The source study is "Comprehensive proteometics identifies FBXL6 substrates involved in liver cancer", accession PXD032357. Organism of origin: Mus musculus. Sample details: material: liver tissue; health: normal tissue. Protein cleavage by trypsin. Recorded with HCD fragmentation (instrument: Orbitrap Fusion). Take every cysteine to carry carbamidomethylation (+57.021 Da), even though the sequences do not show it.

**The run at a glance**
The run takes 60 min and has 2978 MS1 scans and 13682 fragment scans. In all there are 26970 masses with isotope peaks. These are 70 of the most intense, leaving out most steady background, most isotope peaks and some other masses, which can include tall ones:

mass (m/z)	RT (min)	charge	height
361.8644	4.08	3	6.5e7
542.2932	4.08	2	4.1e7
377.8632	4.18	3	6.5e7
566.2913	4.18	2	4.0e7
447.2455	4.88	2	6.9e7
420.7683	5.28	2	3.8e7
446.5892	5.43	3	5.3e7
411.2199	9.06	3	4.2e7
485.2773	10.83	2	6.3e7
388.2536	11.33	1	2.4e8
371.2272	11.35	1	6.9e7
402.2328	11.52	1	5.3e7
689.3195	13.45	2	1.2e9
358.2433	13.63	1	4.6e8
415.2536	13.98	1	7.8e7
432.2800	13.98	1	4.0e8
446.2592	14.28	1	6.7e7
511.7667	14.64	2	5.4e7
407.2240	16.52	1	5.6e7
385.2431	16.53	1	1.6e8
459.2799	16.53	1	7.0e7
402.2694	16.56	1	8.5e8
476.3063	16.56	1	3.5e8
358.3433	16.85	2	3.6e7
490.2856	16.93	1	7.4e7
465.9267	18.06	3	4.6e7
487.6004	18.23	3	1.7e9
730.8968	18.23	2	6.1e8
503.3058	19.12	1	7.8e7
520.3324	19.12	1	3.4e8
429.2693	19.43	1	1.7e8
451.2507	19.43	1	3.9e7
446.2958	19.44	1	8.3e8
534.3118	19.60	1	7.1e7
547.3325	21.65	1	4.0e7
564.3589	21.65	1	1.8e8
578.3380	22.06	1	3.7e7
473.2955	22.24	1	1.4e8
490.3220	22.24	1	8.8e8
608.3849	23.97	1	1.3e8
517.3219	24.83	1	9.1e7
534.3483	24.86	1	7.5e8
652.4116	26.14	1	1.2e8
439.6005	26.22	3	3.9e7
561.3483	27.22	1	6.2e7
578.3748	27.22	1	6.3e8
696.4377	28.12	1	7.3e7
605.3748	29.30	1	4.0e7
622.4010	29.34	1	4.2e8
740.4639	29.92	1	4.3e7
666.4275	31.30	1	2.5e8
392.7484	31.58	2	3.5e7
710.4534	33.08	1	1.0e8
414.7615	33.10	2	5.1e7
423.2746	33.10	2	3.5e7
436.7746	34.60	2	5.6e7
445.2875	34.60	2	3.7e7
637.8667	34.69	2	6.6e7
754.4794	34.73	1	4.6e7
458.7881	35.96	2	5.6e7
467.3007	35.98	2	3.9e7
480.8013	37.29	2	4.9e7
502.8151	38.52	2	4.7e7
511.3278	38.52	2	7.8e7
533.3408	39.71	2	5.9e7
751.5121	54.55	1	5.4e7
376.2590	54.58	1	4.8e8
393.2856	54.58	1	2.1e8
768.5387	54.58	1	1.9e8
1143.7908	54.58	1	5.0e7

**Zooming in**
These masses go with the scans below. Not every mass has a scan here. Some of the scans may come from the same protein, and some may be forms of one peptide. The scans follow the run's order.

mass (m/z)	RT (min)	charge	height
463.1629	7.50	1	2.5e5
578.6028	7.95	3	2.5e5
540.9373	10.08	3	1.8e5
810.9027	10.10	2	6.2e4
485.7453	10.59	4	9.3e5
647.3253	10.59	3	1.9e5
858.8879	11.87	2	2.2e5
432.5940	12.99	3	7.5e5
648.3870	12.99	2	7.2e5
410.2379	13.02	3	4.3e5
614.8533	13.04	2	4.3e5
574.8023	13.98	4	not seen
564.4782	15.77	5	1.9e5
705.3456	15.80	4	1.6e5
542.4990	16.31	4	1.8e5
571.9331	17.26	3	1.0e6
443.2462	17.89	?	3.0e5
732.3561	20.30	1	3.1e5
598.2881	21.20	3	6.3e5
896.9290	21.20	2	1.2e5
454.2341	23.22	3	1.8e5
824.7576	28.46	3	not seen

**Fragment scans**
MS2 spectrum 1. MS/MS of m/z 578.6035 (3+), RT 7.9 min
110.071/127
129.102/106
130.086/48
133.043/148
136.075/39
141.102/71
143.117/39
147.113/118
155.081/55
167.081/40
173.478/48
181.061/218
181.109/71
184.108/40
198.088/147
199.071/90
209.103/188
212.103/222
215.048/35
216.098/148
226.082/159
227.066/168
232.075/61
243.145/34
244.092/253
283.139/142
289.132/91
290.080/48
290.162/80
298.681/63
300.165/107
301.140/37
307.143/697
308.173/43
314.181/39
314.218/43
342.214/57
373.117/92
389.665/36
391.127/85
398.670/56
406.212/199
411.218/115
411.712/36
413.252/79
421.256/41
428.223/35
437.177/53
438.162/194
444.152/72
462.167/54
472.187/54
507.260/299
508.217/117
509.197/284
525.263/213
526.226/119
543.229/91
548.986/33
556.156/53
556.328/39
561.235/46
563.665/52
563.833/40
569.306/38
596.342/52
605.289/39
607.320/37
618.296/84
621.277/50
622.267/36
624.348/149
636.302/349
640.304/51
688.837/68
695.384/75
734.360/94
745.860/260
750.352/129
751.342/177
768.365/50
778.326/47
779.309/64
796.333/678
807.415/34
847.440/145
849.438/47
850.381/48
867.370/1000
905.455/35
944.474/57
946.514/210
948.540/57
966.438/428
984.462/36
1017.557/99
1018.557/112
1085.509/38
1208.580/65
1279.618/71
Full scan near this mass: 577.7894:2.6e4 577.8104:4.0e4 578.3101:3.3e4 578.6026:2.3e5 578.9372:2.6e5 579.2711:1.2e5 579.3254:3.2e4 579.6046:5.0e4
Peak assignments: y1 +K 147.113, y2 +C 307.143, y3 +V 406.212, y4 +T 507.260, y5 +E 636.302, y6 +C 796.333, y6(2+) 398.670, y7 +A 867.370, y8 +V 966.438, y9 +K(gg) 1208.580, y10 +A 1279.618, y10(2+) 640.304, y12(2+) +PN 745.860, b2 +QD 244.092, b5 +PNA 526.226, b6 +K(gg) 768.365, y1-18 129.102, y1-17 130.086, y2-18 289.132, y5-18 618.296, y6-18 778.326, y6-17 779.309, y6-18(2+) 389.665, b2-18 226.082, b2-17 227.066, b4-18 437.177, b4-17 438.162, b5-18 508.217, b5-17 509.197, b6-18 750.352, b6-17 751.342, a2 216.098, int. PN-28 184.108, int. PN 212.103, int. AC 232.075, int. PNA 283.139, int. CE 290.080, int. AK(gg) 314.181, int. K(gg)V-28 314.218, int. K(gg)V 342.214, int. CET-18 373.117, int. CET 391.127, int. AK(gg)V 413.252, int. NAK(gg) 428.223, int. ACET 462.167, int. PNAK(gg)V 624.348, int. PNAK(gg)VA 695.384, C(cam) immonium 133.043
Possible sequences: {"QDPNAK(gg)VACETVCK": 0.99}

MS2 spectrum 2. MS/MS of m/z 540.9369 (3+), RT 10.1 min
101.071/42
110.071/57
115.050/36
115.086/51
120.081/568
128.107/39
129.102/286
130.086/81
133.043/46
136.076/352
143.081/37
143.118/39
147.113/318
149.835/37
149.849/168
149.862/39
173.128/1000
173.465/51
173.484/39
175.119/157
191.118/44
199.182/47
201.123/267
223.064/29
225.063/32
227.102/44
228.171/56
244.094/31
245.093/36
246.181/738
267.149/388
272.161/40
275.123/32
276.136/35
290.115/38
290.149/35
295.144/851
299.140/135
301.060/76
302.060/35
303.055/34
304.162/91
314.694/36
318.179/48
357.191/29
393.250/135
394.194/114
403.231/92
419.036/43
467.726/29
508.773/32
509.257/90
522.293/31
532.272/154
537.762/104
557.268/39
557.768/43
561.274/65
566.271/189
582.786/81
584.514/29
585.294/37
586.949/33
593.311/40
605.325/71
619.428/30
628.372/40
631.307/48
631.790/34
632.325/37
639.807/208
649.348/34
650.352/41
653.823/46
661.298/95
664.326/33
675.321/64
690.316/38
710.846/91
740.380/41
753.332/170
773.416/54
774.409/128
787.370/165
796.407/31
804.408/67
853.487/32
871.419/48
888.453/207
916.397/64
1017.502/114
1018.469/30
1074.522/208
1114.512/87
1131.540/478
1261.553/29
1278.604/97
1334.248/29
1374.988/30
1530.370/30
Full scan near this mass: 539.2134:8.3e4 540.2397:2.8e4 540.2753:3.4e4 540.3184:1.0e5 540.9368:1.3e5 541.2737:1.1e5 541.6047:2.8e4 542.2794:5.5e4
Peak assignments: y1 +R 175.119, y2 +E 304.162, y3 +V 403.231, y4 +E 532.272, y5 +K(gg) 774.409, y6 +N 888.453, y7 +E 1017.502, y7(2+) 509.257, y8 +G 1074.522, y8(2+) 537.762, y9 +G 1131.540, y9(2+) 566.271, y10 +F 1278.604, y10(2+) 639.807, y11(2+) +A 675.321, y12(2+) +A 710.846, b2 +TV 201.123, b3 +A 272.161, y6-17 871.419, y9-17 1114.512, y9-18(2+) 557.268, y9-17(2+) 557.768, a2 173.128, int. GG 115.050, int. AA-28 115.086, int. AA 143.081, int. EN 244.094, int. AFG 276.136, int. AAF 290.149, F immonium 120.081
Possible sequences: {"TVAAFGGENK(gg)EVER": 0.99}

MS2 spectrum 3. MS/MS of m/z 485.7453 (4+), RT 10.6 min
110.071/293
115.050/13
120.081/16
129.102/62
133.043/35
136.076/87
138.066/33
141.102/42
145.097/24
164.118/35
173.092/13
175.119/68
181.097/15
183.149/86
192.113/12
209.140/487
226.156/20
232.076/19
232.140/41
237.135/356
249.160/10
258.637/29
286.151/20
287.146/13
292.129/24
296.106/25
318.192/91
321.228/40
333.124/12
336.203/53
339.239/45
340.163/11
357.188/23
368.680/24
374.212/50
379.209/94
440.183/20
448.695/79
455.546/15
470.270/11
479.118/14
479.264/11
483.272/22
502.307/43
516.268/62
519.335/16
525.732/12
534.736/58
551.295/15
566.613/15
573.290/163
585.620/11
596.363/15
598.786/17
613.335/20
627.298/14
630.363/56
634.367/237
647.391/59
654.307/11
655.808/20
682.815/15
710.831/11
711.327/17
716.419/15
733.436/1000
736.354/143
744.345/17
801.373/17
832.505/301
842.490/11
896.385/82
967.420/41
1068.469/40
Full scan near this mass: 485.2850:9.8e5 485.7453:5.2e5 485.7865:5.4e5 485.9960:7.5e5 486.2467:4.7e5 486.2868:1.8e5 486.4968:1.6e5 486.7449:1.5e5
Peak assignments: y1 +R 175.119, y2 +G 232.140, y3 +F 379.209, y4 +H 516.268, y4(2+) 258.637, y5 +G 573.290, y5(2+) 287.146, y6 +Y 736.354, y6(2+) 368.680, y7 +C 896.385, y7(2+) 448.695, y8 +A 967.420, y9 +T 1068.469, y9(2+) 534.736, y10(2+) +K(gg) 655.808, y12(2+) +YQ 801.373, b2 +KP 226.156, b3 +I 339.239, b4 +Y 502.307, b5 +Q 630.363, y7-17(2+) 440.183, y9-18(2+) 525.732, y11-18(2+) 710.831, y11-17(2+) 711.327, b3-18 321.228, b5-17 613.335, int. TAC 333.124, H immonium 110.071, F immonium 120.081, C(cam) immonium 133.043, Y immonium 136.076
Possible sequences: {"KPIYQK(gg)TACYGHFGR": 0.99}
Probable co-eluting peptide: HVVFIAQR, charge 2, m/z 485.29; its peaks: b2 237.135, b3 336.203, y3 374.212, b4 483.272, y5 634.367, y6 733.436, y7 832.505

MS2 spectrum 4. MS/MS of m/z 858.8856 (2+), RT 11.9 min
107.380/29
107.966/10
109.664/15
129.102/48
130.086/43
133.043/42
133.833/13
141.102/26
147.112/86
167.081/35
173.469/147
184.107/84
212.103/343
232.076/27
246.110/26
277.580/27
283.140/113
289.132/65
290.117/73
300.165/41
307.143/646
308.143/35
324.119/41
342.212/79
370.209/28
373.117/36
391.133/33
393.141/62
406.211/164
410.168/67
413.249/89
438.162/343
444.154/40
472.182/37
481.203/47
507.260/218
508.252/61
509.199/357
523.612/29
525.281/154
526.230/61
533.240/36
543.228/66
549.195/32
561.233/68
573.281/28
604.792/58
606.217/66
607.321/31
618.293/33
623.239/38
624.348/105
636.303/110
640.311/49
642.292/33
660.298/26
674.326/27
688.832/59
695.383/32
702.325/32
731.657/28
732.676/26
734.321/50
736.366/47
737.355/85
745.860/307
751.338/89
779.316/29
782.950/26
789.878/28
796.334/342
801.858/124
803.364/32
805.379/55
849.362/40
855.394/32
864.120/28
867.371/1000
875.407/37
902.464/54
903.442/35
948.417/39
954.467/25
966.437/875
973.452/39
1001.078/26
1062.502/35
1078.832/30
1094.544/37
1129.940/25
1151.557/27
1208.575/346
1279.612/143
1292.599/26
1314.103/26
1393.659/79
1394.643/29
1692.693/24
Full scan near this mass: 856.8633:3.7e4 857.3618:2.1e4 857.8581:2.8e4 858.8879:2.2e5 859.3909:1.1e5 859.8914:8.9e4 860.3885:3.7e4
Compared with scan 1, the neutral mass is about 17.03 Da lighter. Shared peaks include that scan's y5, y6, y7, y8, y9, y10, y10(2+) and y12(2+). Moved by the same mass: that scan's b5 to 509.199, b6 to 751.338.
Peak assignments: y1 +K 147.112, y2 +C 307.143, y3 +V 406.211, y4 +T 507.260, y5 +E 636.303, y6 +C 796.334, y7 +A 867.371, y8 +V 966.437, y9 +K(gg) 1208.575, y9(2+) 604.792, y10 +A 1279.612, y10(2+) 640.311, y11 +N 1393.659, y12(2+) +P 745.860, y13(2+) +D 803.364, b3 +(pyro)-QDP 324.119, b4 +N 438.162, b5 +A 509.199, b6 +K(gg) 751.338, y1-18 129.102, y1-17 130.086, y2-18 289.132, y2-17 290.117, y5-18 618.293, y7-18 849.362, y8-18 948.417, a4 410.168, a5 481.203, int. PN-28 184.107, int. PN 212.103, int. AC 232.076, int. PNA 283.140, int. K(gg)V 342.212, int. AK(gg)V 413.249, int. PNAK(gg) 525.281, int. K(gg)VAC 573.281, int. PNAK(gg)V 624.348, int. PNAK(gg)VA 695.383, C(cam) immonium 133.043
Possible sequences: {"(pyro)-QDPNAK(gg)VACETVCK": 0.99}

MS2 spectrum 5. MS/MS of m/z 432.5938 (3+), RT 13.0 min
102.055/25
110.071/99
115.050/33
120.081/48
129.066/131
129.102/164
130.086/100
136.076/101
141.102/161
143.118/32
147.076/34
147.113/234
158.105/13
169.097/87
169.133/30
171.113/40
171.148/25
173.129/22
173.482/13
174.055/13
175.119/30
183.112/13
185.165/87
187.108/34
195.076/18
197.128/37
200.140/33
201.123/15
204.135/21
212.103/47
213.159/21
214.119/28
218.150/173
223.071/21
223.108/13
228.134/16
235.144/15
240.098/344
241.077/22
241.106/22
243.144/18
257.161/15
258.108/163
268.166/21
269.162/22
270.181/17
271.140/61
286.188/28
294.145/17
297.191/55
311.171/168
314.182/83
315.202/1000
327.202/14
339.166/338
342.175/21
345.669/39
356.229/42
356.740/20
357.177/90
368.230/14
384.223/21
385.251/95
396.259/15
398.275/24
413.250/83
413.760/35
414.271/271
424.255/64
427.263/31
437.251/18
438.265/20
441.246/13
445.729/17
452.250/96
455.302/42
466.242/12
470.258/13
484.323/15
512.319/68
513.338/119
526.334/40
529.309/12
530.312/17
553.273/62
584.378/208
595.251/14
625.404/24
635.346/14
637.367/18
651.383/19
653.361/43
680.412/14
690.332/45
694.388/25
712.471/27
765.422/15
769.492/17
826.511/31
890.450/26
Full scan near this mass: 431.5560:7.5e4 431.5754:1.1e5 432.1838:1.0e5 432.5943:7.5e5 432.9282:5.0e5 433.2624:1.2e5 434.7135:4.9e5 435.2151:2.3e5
Peak assignments: y1 +K 147.113, y2 +A 218.150, y3 +P 315.202, y3(2+) 158.105, y4 +V 414.271, y5 +V 513.338, y6 +A 584.378, y7 +K(gg) 826.511, y7(2+) 413.760, b2 +EQ 258.108, b3 +V 357.177, b4 +I 470.258, y1-18 129.102, y1-17 130.086, y2-18 200.140, y2-17 201.123, y3-18 297.191, y4-18 396.259, b2-18 240.098, b3-18 339.166, b4-18 452.250, b5-18 694.388, b6-18 765.422, a1 102.055, int. PA-28 141.102, int. AV-28 143.118, int. PA 169.097, int. VP-28 169.133, int. AV 171.113, int. VI-28 185.165, int. VP 197.128, int. VI 213.159, int. QV 228.134, int. VPA 268.166, int. AVV 270.181, int. K(gg)A-28 286.188, int. K(gg)A 314.182, int. IK(gg) 356.229, int. K(gg)AV 413.250, int. IK(gg)A 427.263, int. K(gg)AVV 512.319, int. VIK(gg)A 526.334
Possible sequences: {"EQVIK(gg)AVVPAK": 0.99}

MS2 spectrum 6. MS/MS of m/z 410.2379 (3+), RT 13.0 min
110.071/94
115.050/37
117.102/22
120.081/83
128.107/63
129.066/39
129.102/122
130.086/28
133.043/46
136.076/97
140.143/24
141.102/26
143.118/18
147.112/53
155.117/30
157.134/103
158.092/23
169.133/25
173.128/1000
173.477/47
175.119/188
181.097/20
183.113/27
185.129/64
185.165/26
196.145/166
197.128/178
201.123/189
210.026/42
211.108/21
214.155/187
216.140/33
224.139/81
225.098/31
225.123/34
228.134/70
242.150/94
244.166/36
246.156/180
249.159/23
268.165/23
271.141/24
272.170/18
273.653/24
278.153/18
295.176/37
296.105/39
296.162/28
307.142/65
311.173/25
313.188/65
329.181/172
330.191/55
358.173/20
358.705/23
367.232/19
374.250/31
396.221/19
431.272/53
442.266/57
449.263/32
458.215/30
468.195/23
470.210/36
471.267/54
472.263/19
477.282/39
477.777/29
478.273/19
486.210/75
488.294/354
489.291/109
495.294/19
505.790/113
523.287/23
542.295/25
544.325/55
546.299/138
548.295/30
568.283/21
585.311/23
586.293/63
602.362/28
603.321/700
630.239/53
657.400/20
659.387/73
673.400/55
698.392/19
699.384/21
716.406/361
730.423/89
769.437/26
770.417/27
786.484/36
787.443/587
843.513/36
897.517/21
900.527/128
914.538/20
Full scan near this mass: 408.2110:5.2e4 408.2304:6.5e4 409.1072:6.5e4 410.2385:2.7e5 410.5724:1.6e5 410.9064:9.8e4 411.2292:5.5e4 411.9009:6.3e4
Peak assignments: y1 +R 175.119, y2 +A 246.156, y3 +K(gg) 488.294, y4 +D 603.321, y5 +L 716.406, y5(2+) 358.705, y6 +A 787.443, y7 +L 900.527, b2 +TV 201.123, b3 +Q 329.181, b4 +L 442.266, y1-17 158.092, y3-17 471.267, y4-18 585.311, y4-17 586.293, y5-18 698.392, y5-17 699.384, y6-18 769.437, y6-17 770.417, y8-18(2+) 505.790, b2-18 183.113, b3-18 311.173, b5-18 495.294, a2 173.128, int. LA-28 157.134, int. LA 185.129, int. QL-28 214.155, int. VQ 228.134, int. QL 242.150, int. QLA 313.188, int. DK(gg) 358.173, int. ALDK(gg) 542.295
Possible sequences: {"TVQLALDK(gg)AR": 0.99}

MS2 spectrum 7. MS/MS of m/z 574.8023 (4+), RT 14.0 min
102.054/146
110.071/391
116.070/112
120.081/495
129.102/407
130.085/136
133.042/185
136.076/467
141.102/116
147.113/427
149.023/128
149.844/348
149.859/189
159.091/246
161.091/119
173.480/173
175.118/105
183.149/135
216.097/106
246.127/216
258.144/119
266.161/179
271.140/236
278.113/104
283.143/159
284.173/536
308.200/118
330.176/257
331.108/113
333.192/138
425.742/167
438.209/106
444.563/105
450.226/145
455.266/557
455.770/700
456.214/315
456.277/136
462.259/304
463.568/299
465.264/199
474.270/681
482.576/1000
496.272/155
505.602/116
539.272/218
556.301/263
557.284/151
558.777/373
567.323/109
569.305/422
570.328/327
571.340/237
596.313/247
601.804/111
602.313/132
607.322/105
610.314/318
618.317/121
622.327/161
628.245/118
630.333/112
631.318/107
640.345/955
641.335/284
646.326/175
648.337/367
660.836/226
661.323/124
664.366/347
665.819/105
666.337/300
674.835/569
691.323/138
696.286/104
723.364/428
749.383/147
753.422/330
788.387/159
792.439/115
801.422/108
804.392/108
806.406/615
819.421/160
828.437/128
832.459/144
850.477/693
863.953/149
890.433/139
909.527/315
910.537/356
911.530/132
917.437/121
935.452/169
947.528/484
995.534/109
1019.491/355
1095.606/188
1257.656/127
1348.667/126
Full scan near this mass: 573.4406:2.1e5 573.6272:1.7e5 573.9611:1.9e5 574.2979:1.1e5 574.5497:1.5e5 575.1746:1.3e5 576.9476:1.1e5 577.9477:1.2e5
Peak assignments: y1 +K 147.113, y2 +H 284.173, y4 +GD 456.214, y5 +I 569.305, y6 +A 640.345, y7 +L 753.422, y8 +P 850.477, y8(2+) 425.742, y9 +P 947.528, y9(2+) 474.270, y11(2+) +HE 607.322, y15(2+) 819.421, b2 +SK(gg) 330.176, b8 995.534, b10(2+) +SH 610.314, b11 +E 1348.667, b11(2+) 674.835, b11(3+) 450.226, b12(2+) +P 723.364, b12(3+) 482.576, b14(2+) +PL 828.437, b15(2+) +A 863.953, y1-18 129.102, y1-17 130.085, y2-18 266.161, y4-18 438.209, y6-18 622.327, y8-18 832.459, y9-18(2+) 465.264, b5-17 641.335, b10-17(2+) 601.804, b11-18(2+) 665.819, int. SQ 216.097, int. PPL 308.200, E immonium 102.054, H immonium 110.071
Possible sequences: {"SK(gg)SQLSHLSHEPPLAIGDHK isolated at M+1": 0.99}

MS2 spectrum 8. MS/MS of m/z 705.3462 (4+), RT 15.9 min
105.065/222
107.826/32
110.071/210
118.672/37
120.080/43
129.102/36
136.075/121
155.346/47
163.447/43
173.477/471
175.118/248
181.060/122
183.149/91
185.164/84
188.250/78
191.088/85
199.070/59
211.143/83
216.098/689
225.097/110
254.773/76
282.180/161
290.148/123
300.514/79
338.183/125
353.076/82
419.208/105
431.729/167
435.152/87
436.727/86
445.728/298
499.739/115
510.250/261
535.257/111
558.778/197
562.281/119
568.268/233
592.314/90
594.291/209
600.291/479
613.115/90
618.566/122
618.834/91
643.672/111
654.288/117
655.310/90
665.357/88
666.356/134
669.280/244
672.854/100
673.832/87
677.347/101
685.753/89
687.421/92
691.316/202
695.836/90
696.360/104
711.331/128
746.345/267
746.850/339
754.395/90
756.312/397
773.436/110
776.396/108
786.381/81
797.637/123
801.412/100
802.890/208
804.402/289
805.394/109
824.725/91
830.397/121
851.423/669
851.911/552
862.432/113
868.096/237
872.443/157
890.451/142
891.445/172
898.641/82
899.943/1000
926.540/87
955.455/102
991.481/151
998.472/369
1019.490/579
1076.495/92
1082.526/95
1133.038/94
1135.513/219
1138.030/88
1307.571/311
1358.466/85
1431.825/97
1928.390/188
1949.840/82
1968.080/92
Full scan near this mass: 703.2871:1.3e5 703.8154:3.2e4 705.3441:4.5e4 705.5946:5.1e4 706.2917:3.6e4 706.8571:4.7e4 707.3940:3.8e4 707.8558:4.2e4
Peak assignments: y1 +R 175.118, y2 +D 290.148, y5 +SYE 669.280, y6 +S 756.312, y7 +K(gg) 998.472, y7(2+) 499.739, y8 +H 1135.513, y8(2+) 568.268, y10 +GD 1307.571, y10(2+) 654.288, y12(2+) +AI 746.345, y13(2+) +L 802.890, y14(2+) +P 851.423, y15(2+) +P 899.943, y15(3+) 600.291, y18(2+) +SHE 1076.495, y19(2+) +L 1133.038, y21(3+) +SH 830.397, y22(3+) +L 868.096, b2 +SQ 216.098, b6 666.356, b8 +SH 890.451, b8(2+) 445.728, b9 +E 1019.490, b9(2+) 510.250, b10(2+) +P 558.778, y16-18(2+) 955.455, b2-17 199.070, b5-18 535.257, b8-18 872.443, b8-18(2+) 436.727, int. PL-28 183.149, int. PL 211.143, int. SH 225.097, int. PLA 282.180, int. LSH 338.183, H immonium 110.071, Y immonium 136.075, y12(2+)+i 746.850
Possible sequences: {"SQLSHLSHEPPLAIGDHK(gg)SSYEDR isolated at M+1": 0.99}

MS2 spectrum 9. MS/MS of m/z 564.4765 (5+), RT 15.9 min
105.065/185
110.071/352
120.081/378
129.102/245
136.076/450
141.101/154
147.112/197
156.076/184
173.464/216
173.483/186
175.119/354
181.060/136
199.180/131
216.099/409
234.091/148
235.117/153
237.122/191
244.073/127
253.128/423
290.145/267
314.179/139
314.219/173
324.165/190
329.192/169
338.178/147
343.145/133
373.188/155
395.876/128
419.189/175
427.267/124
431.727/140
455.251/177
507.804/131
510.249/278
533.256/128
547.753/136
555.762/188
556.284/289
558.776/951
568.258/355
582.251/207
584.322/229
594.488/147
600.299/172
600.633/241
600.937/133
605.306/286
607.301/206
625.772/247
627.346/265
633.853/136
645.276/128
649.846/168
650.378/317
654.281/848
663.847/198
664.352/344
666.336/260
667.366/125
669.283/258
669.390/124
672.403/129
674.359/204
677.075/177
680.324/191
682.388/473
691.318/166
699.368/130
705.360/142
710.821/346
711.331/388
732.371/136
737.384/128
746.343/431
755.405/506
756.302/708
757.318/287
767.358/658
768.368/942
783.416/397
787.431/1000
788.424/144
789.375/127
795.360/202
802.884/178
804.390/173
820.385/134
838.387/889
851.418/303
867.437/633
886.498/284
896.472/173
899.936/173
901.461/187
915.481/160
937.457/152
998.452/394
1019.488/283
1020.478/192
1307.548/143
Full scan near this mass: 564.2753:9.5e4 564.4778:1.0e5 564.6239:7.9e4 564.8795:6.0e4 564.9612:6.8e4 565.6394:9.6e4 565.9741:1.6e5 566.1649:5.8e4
Peak assignments: y1 +R 175.119, y2 +D 290.145, y3 +E 419.189, y4 +Y 582.251, y5 +S 669.283, y6 +S 756.302, y7 +K(gg) 998.452, y8(2+) +H 568.258, y9(2+) +D 625.772, y10 +G 1307.548, y10(2+) 654.281, y11(2+) +I 710.821, y12(2+) +A 746.343, y13(2+) +L 802.884, y14(2+) +P 851.418, y15(2+) +P 899.936, y15(3+) 600.299, b2 +SQ 216.099, b9 1019.488, b9(2+) 510.249, b10(2+) +P 558.776, b11(2+) +P 607.301, b12(2+) +L 663.847, b13(2+) +A 699.368, y10-18(2+) 645.276, b17-18(2+) 901.461, H immonium 110.071, Y immonium 136.076, y15(3+)+i 600.633, b12(2+)+i 664.352
Possible sequences: {"SQLSHLSHEPPLAIGDHK(gg)SSYEDR isolated at M+1": 0.99}

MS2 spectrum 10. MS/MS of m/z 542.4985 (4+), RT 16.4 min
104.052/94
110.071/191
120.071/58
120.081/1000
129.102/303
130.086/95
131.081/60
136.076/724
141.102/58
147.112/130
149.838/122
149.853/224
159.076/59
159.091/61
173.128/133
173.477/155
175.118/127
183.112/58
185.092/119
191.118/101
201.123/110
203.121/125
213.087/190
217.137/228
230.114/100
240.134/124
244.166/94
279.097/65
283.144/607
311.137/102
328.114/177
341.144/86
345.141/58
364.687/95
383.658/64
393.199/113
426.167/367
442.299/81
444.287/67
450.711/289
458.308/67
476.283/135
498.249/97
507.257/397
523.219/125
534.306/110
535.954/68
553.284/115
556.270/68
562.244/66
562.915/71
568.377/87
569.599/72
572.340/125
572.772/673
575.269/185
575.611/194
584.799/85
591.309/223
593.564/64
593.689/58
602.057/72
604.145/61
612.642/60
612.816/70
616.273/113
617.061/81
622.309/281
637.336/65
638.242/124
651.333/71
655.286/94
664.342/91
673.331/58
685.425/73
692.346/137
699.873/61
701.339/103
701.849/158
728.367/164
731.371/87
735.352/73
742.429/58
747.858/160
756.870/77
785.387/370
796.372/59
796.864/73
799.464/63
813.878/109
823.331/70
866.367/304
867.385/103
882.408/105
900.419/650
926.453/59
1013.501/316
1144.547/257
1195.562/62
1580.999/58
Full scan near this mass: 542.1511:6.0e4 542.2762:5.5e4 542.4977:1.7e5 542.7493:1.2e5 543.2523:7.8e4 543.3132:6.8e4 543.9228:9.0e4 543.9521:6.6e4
Peak assignments: y1 +K 147.112, y3 +SK(gg) 476.283, y4 +D 591.309, y5 +H 728.367, y5(2+) 364.687, y6 +G 785.387, y6(2+) 393.199, y7 +D 900.419, y7(2+) 450.711, y8 +I 1013.501, y8(2+) 507.257, y9 +M 1144.547, y9(2+) 572.772, y10(2+) +V 622.309, y12(2+) +GT 701.339, b2 +FY 311.137, b3 +D 426.167, b4 +P 523.219, b5 +D 638.242, b7 +QG 823.331, y1-18 129.102, y1-17 130.086, y7-18 882.408, y8-18(2+) 498.249, y12-18(2+) 692.346, y13-17(2+) 756.870, y14-18(2+) 813.878, a2 283.144, int. GT-28 131.081, int. GT 159.076, int. TV-28 173.128, int. TV-18 183.112, int. DP-28 185.092, int. TV 201.123, int. DP 213.087, int. YD 279.097, int. DPD 328.114, int. PDQ 341.144, M immonium 104.052, H immonium 110.071, F immonium 120.081, Y immonium 136.076
Possible sequences: {"FYDPDQGTVMIDGHDSK(gg)K": 0.99}

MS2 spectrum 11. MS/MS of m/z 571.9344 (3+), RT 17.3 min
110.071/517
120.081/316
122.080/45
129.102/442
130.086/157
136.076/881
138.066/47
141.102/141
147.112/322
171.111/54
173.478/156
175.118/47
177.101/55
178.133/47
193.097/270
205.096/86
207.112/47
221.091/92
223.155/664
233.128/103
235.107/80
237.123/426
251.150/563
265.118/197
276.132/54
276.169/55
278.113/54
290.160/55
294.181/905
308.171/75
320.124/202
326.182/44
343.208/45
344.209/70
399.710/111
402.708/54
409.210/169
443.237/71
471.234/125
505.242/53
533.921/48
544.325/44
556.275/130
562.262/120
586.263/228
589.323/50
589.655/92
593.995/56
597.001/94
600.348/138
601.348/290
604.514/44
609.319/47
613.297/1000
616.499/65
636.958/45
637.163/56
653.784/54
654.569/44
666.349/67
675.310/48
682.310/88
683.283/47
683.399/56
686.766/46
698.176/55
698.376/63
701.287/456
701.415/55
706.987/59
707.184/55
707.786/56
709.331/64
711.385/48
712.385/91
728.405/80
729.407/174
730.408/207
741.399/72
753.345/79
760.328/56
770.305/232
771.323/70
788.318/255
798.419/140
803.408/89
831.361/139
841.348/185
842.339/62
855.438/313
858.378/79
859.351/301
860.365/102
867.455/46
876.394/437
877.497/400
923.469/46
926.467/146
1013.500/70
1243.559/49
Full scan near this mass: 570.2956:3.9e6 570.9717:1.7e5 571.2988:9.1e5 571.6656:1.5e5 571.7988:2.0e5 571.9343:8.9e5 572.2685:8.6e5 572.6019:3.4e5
Peak assignments: y1 +K 147.112, y2 +F 294.181, y3 +D 409.210, y4 +F 556.275, y5 +G 613.297, y6 +K(gg) 855.438, y7 +A 926.467, y8 +S 1013.500, y10 +DD 1243.559, b2 +HI 251.150, b3 +G 308.171, b4 +Y 471.234, b5 +D 586.263, b6 +D 701.287, b7 +S 788.318, b8 +A 859.351, y1-18 129.102, y1-17 130.086, y2-18 276.169, b3-18 290.160, b6-18 683.283, b7-18 770.305, b8-18 841.348, a2 223.155, a4 443.237, a7 760.328, a8 831.361, int. IG 171.111, int. GF-28 177.101, int. GY-28 193.097, int. GF 205.096, int. GY 221.091, int. GFD 320.124, int. K(gg)GFD 562.262, H immonium 110.071, F immonium 120.081, Y immonium 136.076
Possible sequences: {"HIGYDDSAK(gg)GFDFK": 0.99}

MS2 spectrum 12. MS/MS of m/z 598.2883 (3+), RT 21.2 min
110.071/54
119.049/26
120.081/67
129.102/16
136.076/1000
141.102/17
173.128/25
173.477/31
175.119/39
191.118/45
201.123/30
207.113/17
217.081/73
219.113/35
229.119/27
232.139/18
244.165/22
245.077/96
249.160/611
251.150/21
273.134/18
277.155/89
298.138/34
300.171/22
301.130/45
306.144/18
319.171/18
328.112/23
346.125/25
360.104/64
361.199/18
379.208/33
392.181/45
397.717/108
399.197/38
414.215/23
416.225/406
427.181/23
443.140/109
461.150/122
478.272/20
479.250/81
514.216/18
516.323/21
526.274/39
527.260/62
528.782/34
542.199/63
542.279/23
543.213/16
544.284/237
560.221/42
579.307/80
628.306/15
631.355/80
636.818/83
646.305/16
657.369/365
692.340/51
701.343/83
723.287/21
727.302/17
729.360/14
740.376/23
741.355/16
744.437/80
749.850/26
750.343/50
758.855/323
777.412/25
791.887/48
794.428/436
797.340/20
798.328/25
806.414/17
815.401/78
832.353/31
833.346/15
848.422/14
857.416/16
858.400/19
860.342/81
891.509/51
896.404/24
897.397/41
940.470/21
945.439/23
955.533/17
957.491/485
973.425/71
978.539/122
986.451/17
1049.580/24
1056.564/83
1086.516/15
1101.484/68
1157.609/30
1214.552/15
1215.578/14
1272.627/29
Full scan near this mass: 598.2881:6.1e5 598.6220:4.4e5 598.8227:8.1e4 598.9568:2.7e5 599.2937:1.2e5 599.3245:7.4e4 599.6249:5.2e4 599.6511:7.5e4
Peak assignments: y1 +R 175.119, y2 +G 232.139, y3 +S 319.171, y4 +P 416.225, y5 +Q 544.284, y6 +L 657.369, y7 +H 794.428, y7(2+) 397.717, y8 +Y 957.491, y8(2+) 479.250, y9 +V 1056.564, y9(2+) 528.782, y10 +T 1157.609, y10(2+) 579.307, y11 +D 1272.627, y11(2+) 636.818, y12(2+) +E 701.343, y13(2+) +D 758.855, y14(2+) +L 815.401, b2 +YL 277.155, b3 +D 392.181, y4-17 399.197, y5-18 526.274, y5-17 527.260, y8-17 940.470, y11-17(2+) 628.306, y12-18(2+) 692.340, y13-18(2+) 749.850, y13-17(2+) 750.343, a2 249.160, int. TV-28 173.128, int. TV 201.123, int. DT 217.081, int. LD 229.119, int. DE 245.077, int. HL 251.150, int. YH-28 273.134, int. YH 301.130, int. EDT-18 328.112, int. EDT 346.125, int. DED 360.104, int. HLQ 379.208, int. YHL 414.215, int. DEDT 461.150, H immonium 110.071, Y immonium 136.076
Possible sequences: {"YLDEDTVYHLQPSGR": 0.99}

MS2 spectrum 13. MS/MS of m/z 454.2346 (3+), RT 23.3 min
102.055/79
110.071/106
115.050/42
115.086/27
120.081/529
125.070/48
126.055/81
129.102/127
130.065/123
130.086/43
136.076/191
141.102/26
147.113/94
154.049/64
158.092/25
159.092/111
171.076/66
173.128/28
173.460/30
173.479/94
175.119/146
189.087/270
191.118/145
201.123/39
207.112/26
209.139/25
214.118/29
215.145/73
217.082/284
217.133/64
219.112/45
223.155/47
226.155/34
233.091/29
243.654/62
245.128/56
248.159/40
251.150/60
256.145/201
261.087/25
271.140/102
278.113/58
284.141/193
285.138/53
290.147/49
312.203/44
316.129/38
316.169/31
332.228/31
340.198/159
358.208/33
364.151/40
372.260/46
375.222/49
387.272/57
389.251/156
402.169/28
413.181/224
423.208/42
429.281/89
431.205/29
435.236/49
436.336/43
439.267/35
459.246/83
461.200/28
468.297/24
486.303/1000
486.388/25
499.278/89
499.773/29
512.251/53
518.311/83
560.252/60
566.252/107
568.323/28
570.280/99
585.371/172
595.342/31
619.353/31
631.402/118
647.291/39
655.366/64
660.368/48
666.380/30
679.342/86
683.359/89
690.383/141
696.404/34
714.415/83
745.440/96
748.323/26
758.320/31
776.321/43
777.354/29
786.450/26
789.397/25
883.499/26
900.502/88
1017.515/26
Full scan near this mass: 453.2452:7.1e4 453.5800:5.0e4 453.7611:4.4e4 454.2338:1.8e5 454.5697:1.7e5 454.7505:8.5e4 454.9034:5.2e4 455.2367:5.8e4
Peak assignments: y1 +K 147.113, y2 +K(gg) 389.251, y3 +P 486.303, y3(2+) 243.654, y4 +V 585.371, y5 +E 714.415, y6 +W 900.502, y7(2+) +P 499.278, b2 +SE 217.082, b3 +F 364.151, b4 +P 461.200, b5 +W 647.291, b6 +E 776.321, y1-18 129.102, y1-17 130.086, y5-18 696.404, b6-18 758.320, a2 189.087, int. PWE 413.181, int. FPW 431.205, int. VPK(gg) 439.267, int. PWEV 512.251, int. EFPW 560.252, E immonium 102.055, F immonium 120.081, W immonium 159.092
Possible sequences: {"SEFPWEVPK(gg)K": 0.99}

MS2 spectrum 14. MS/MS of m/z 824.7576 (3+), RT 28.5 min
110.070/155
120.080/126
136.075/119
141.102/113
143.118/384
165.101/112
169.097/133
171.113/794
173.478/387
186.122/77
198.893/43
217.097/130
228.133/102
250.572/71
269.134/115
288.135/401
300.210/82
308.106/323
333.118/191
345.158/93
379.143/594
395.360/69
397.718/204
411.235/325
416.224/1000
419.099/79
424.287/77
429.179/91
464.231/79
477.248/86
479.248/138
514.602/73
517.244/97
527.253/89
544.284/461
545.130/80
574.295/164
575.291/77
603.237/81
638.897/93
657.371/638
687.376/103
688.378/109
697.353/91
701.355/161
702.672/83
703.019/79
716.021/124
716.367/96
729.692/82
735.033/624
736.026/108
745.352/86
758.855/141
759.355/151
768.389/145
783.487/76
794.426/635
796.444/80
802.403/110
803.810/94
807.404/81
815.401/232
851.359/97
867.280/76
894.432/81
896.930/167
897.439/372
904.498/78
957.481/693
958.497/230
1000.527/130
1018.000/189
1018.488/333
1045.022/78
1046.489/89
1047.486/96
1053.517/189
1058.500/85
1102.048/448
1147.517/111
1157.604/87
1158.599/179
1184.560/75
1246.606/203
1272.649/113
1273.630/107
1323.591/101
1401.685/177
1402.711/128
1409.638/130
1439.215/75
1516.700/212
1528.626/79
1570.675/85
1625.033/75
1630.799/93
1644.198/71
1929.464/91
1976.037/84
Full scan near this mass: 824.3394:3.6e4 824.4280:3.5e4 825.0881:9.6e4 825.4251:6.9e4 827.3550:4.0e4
Compared with scan 12, the neutral mass is about 679.41 Da heavier. Recurring here: that scan's y7(2+), y8, y8(2+), y10, y11, y12(2+), y13(2+) and y14(2+).
Peak assignments: y4 416.224, y5 +Q 544.284, y6 +L 657.371, y7 +H 794.426, y7(2+) 397.718, y8 +Y 957.481, y8(2+) 479.248, y10 +TV 1157.604, y11 +D 1272.649, y12 +E 1401.685, y12(2+) 701.355, y13 +D 1516.700, y13(2+) 758.855, y14(2+) +L 815.401, y15(2+) +Y 896.930, y16(2+) +K(gg) 1018.000, y17(2+) +A 1053.517, y18(2+) +P 1102.048, y18(3+) 735.033, b2 +AV 171.113, y5-17 527.253, y17-17(2+) 1045.022, a2 143.118, int. PA-28 141.102, int. PA 169.097, int. PAK(gg) 411.235, int. AK(gg)Y 477.248, int. PAK(gg)Y 574.295, H immonium 110.070, Y immonium 136.075, y13(2+)+i 759.355
Possible sequences: {"AVVPAK(gg)YLDEDTVYHLQPSGR": 0.99}

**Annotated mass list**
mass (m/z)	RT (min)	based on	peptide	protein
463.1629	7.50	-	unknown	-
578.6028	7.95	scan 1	QDPNAK(gg)VACETVCK	Mat1a
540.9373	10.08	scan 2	TVAAFGGENK(gg)EVER	Abcb11
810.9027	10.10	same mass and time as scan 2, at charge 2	TVAAFGGENK(gg)EVER	Abcb11
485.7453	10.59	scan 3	KPIYQK(gg)TACYGHFGR	Mat1a
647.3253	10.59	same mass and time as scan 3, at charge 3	KPIYQK(gg)TACYGHFGR	Mat1a
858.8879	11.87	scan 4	(pyro)-QDPNAK(gg)VACETVCK	Mat1a
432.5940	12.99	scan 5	EQVIK(gg)AVVPAK	Mat1a
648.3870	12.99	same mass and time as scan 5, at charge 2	EQVIK(gg)AVVPAK	Mat1a
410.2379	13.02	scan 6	TVQLALDK(gg)AR	Abcb11
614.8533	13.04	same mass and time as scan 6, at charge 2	TVQLALDK(gg)AR	Abcb11
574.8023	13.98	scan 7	SK(gg)SQLSHLSHEPPLAIGDHK isolated at M+1	Abcb11
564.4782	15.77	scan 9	SQLSHLSHEPPLAIGDHK(gg)SSYEDR isolated at M+1	Abcb11
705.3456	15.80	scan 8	SQLSHLSHEPPLAIGDHK(gg)SSYEDR isolated at M+1	Abcb11
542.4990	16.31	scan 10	FYDPDQGTVMIDGHDSK(gg)K	Abcb11
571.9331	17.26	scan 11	HIGYDDSAK(gg)GFDFK	Mat1a
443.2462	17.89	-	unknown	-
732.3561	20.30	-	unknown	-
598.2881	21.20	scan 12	YLDEDTVYHLQPSGR	Mat1a
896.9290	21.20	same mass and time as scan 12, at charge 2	YLDEDTVYHLQPSGR	Mat1a
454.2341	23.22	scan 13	SEFPWEVPK(gg)K	Mat1a
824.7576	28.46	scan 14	AVVPAK(gg)YLDEDTVYHLQPSGR	Mat1a

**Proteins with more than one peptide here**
- Scans 1, 3, 4, 5, 11, 12, 13 and 14: 7 peptides of S-adenosylmethionine synthase isoform type-1 (Mat1a, Q91X83). These scans cover residues 49-62, 90-103, 225-250 and 369-393 of its 396 residues.
- Scans 2, 6, 7, 8, 9 and 10: 5 peptides of Bile salt export pump (Abcb11, Q9QY30). These scans cover residues 290-303, 701-726, 1129-1146 and 1256-1265 of its 1321 residues.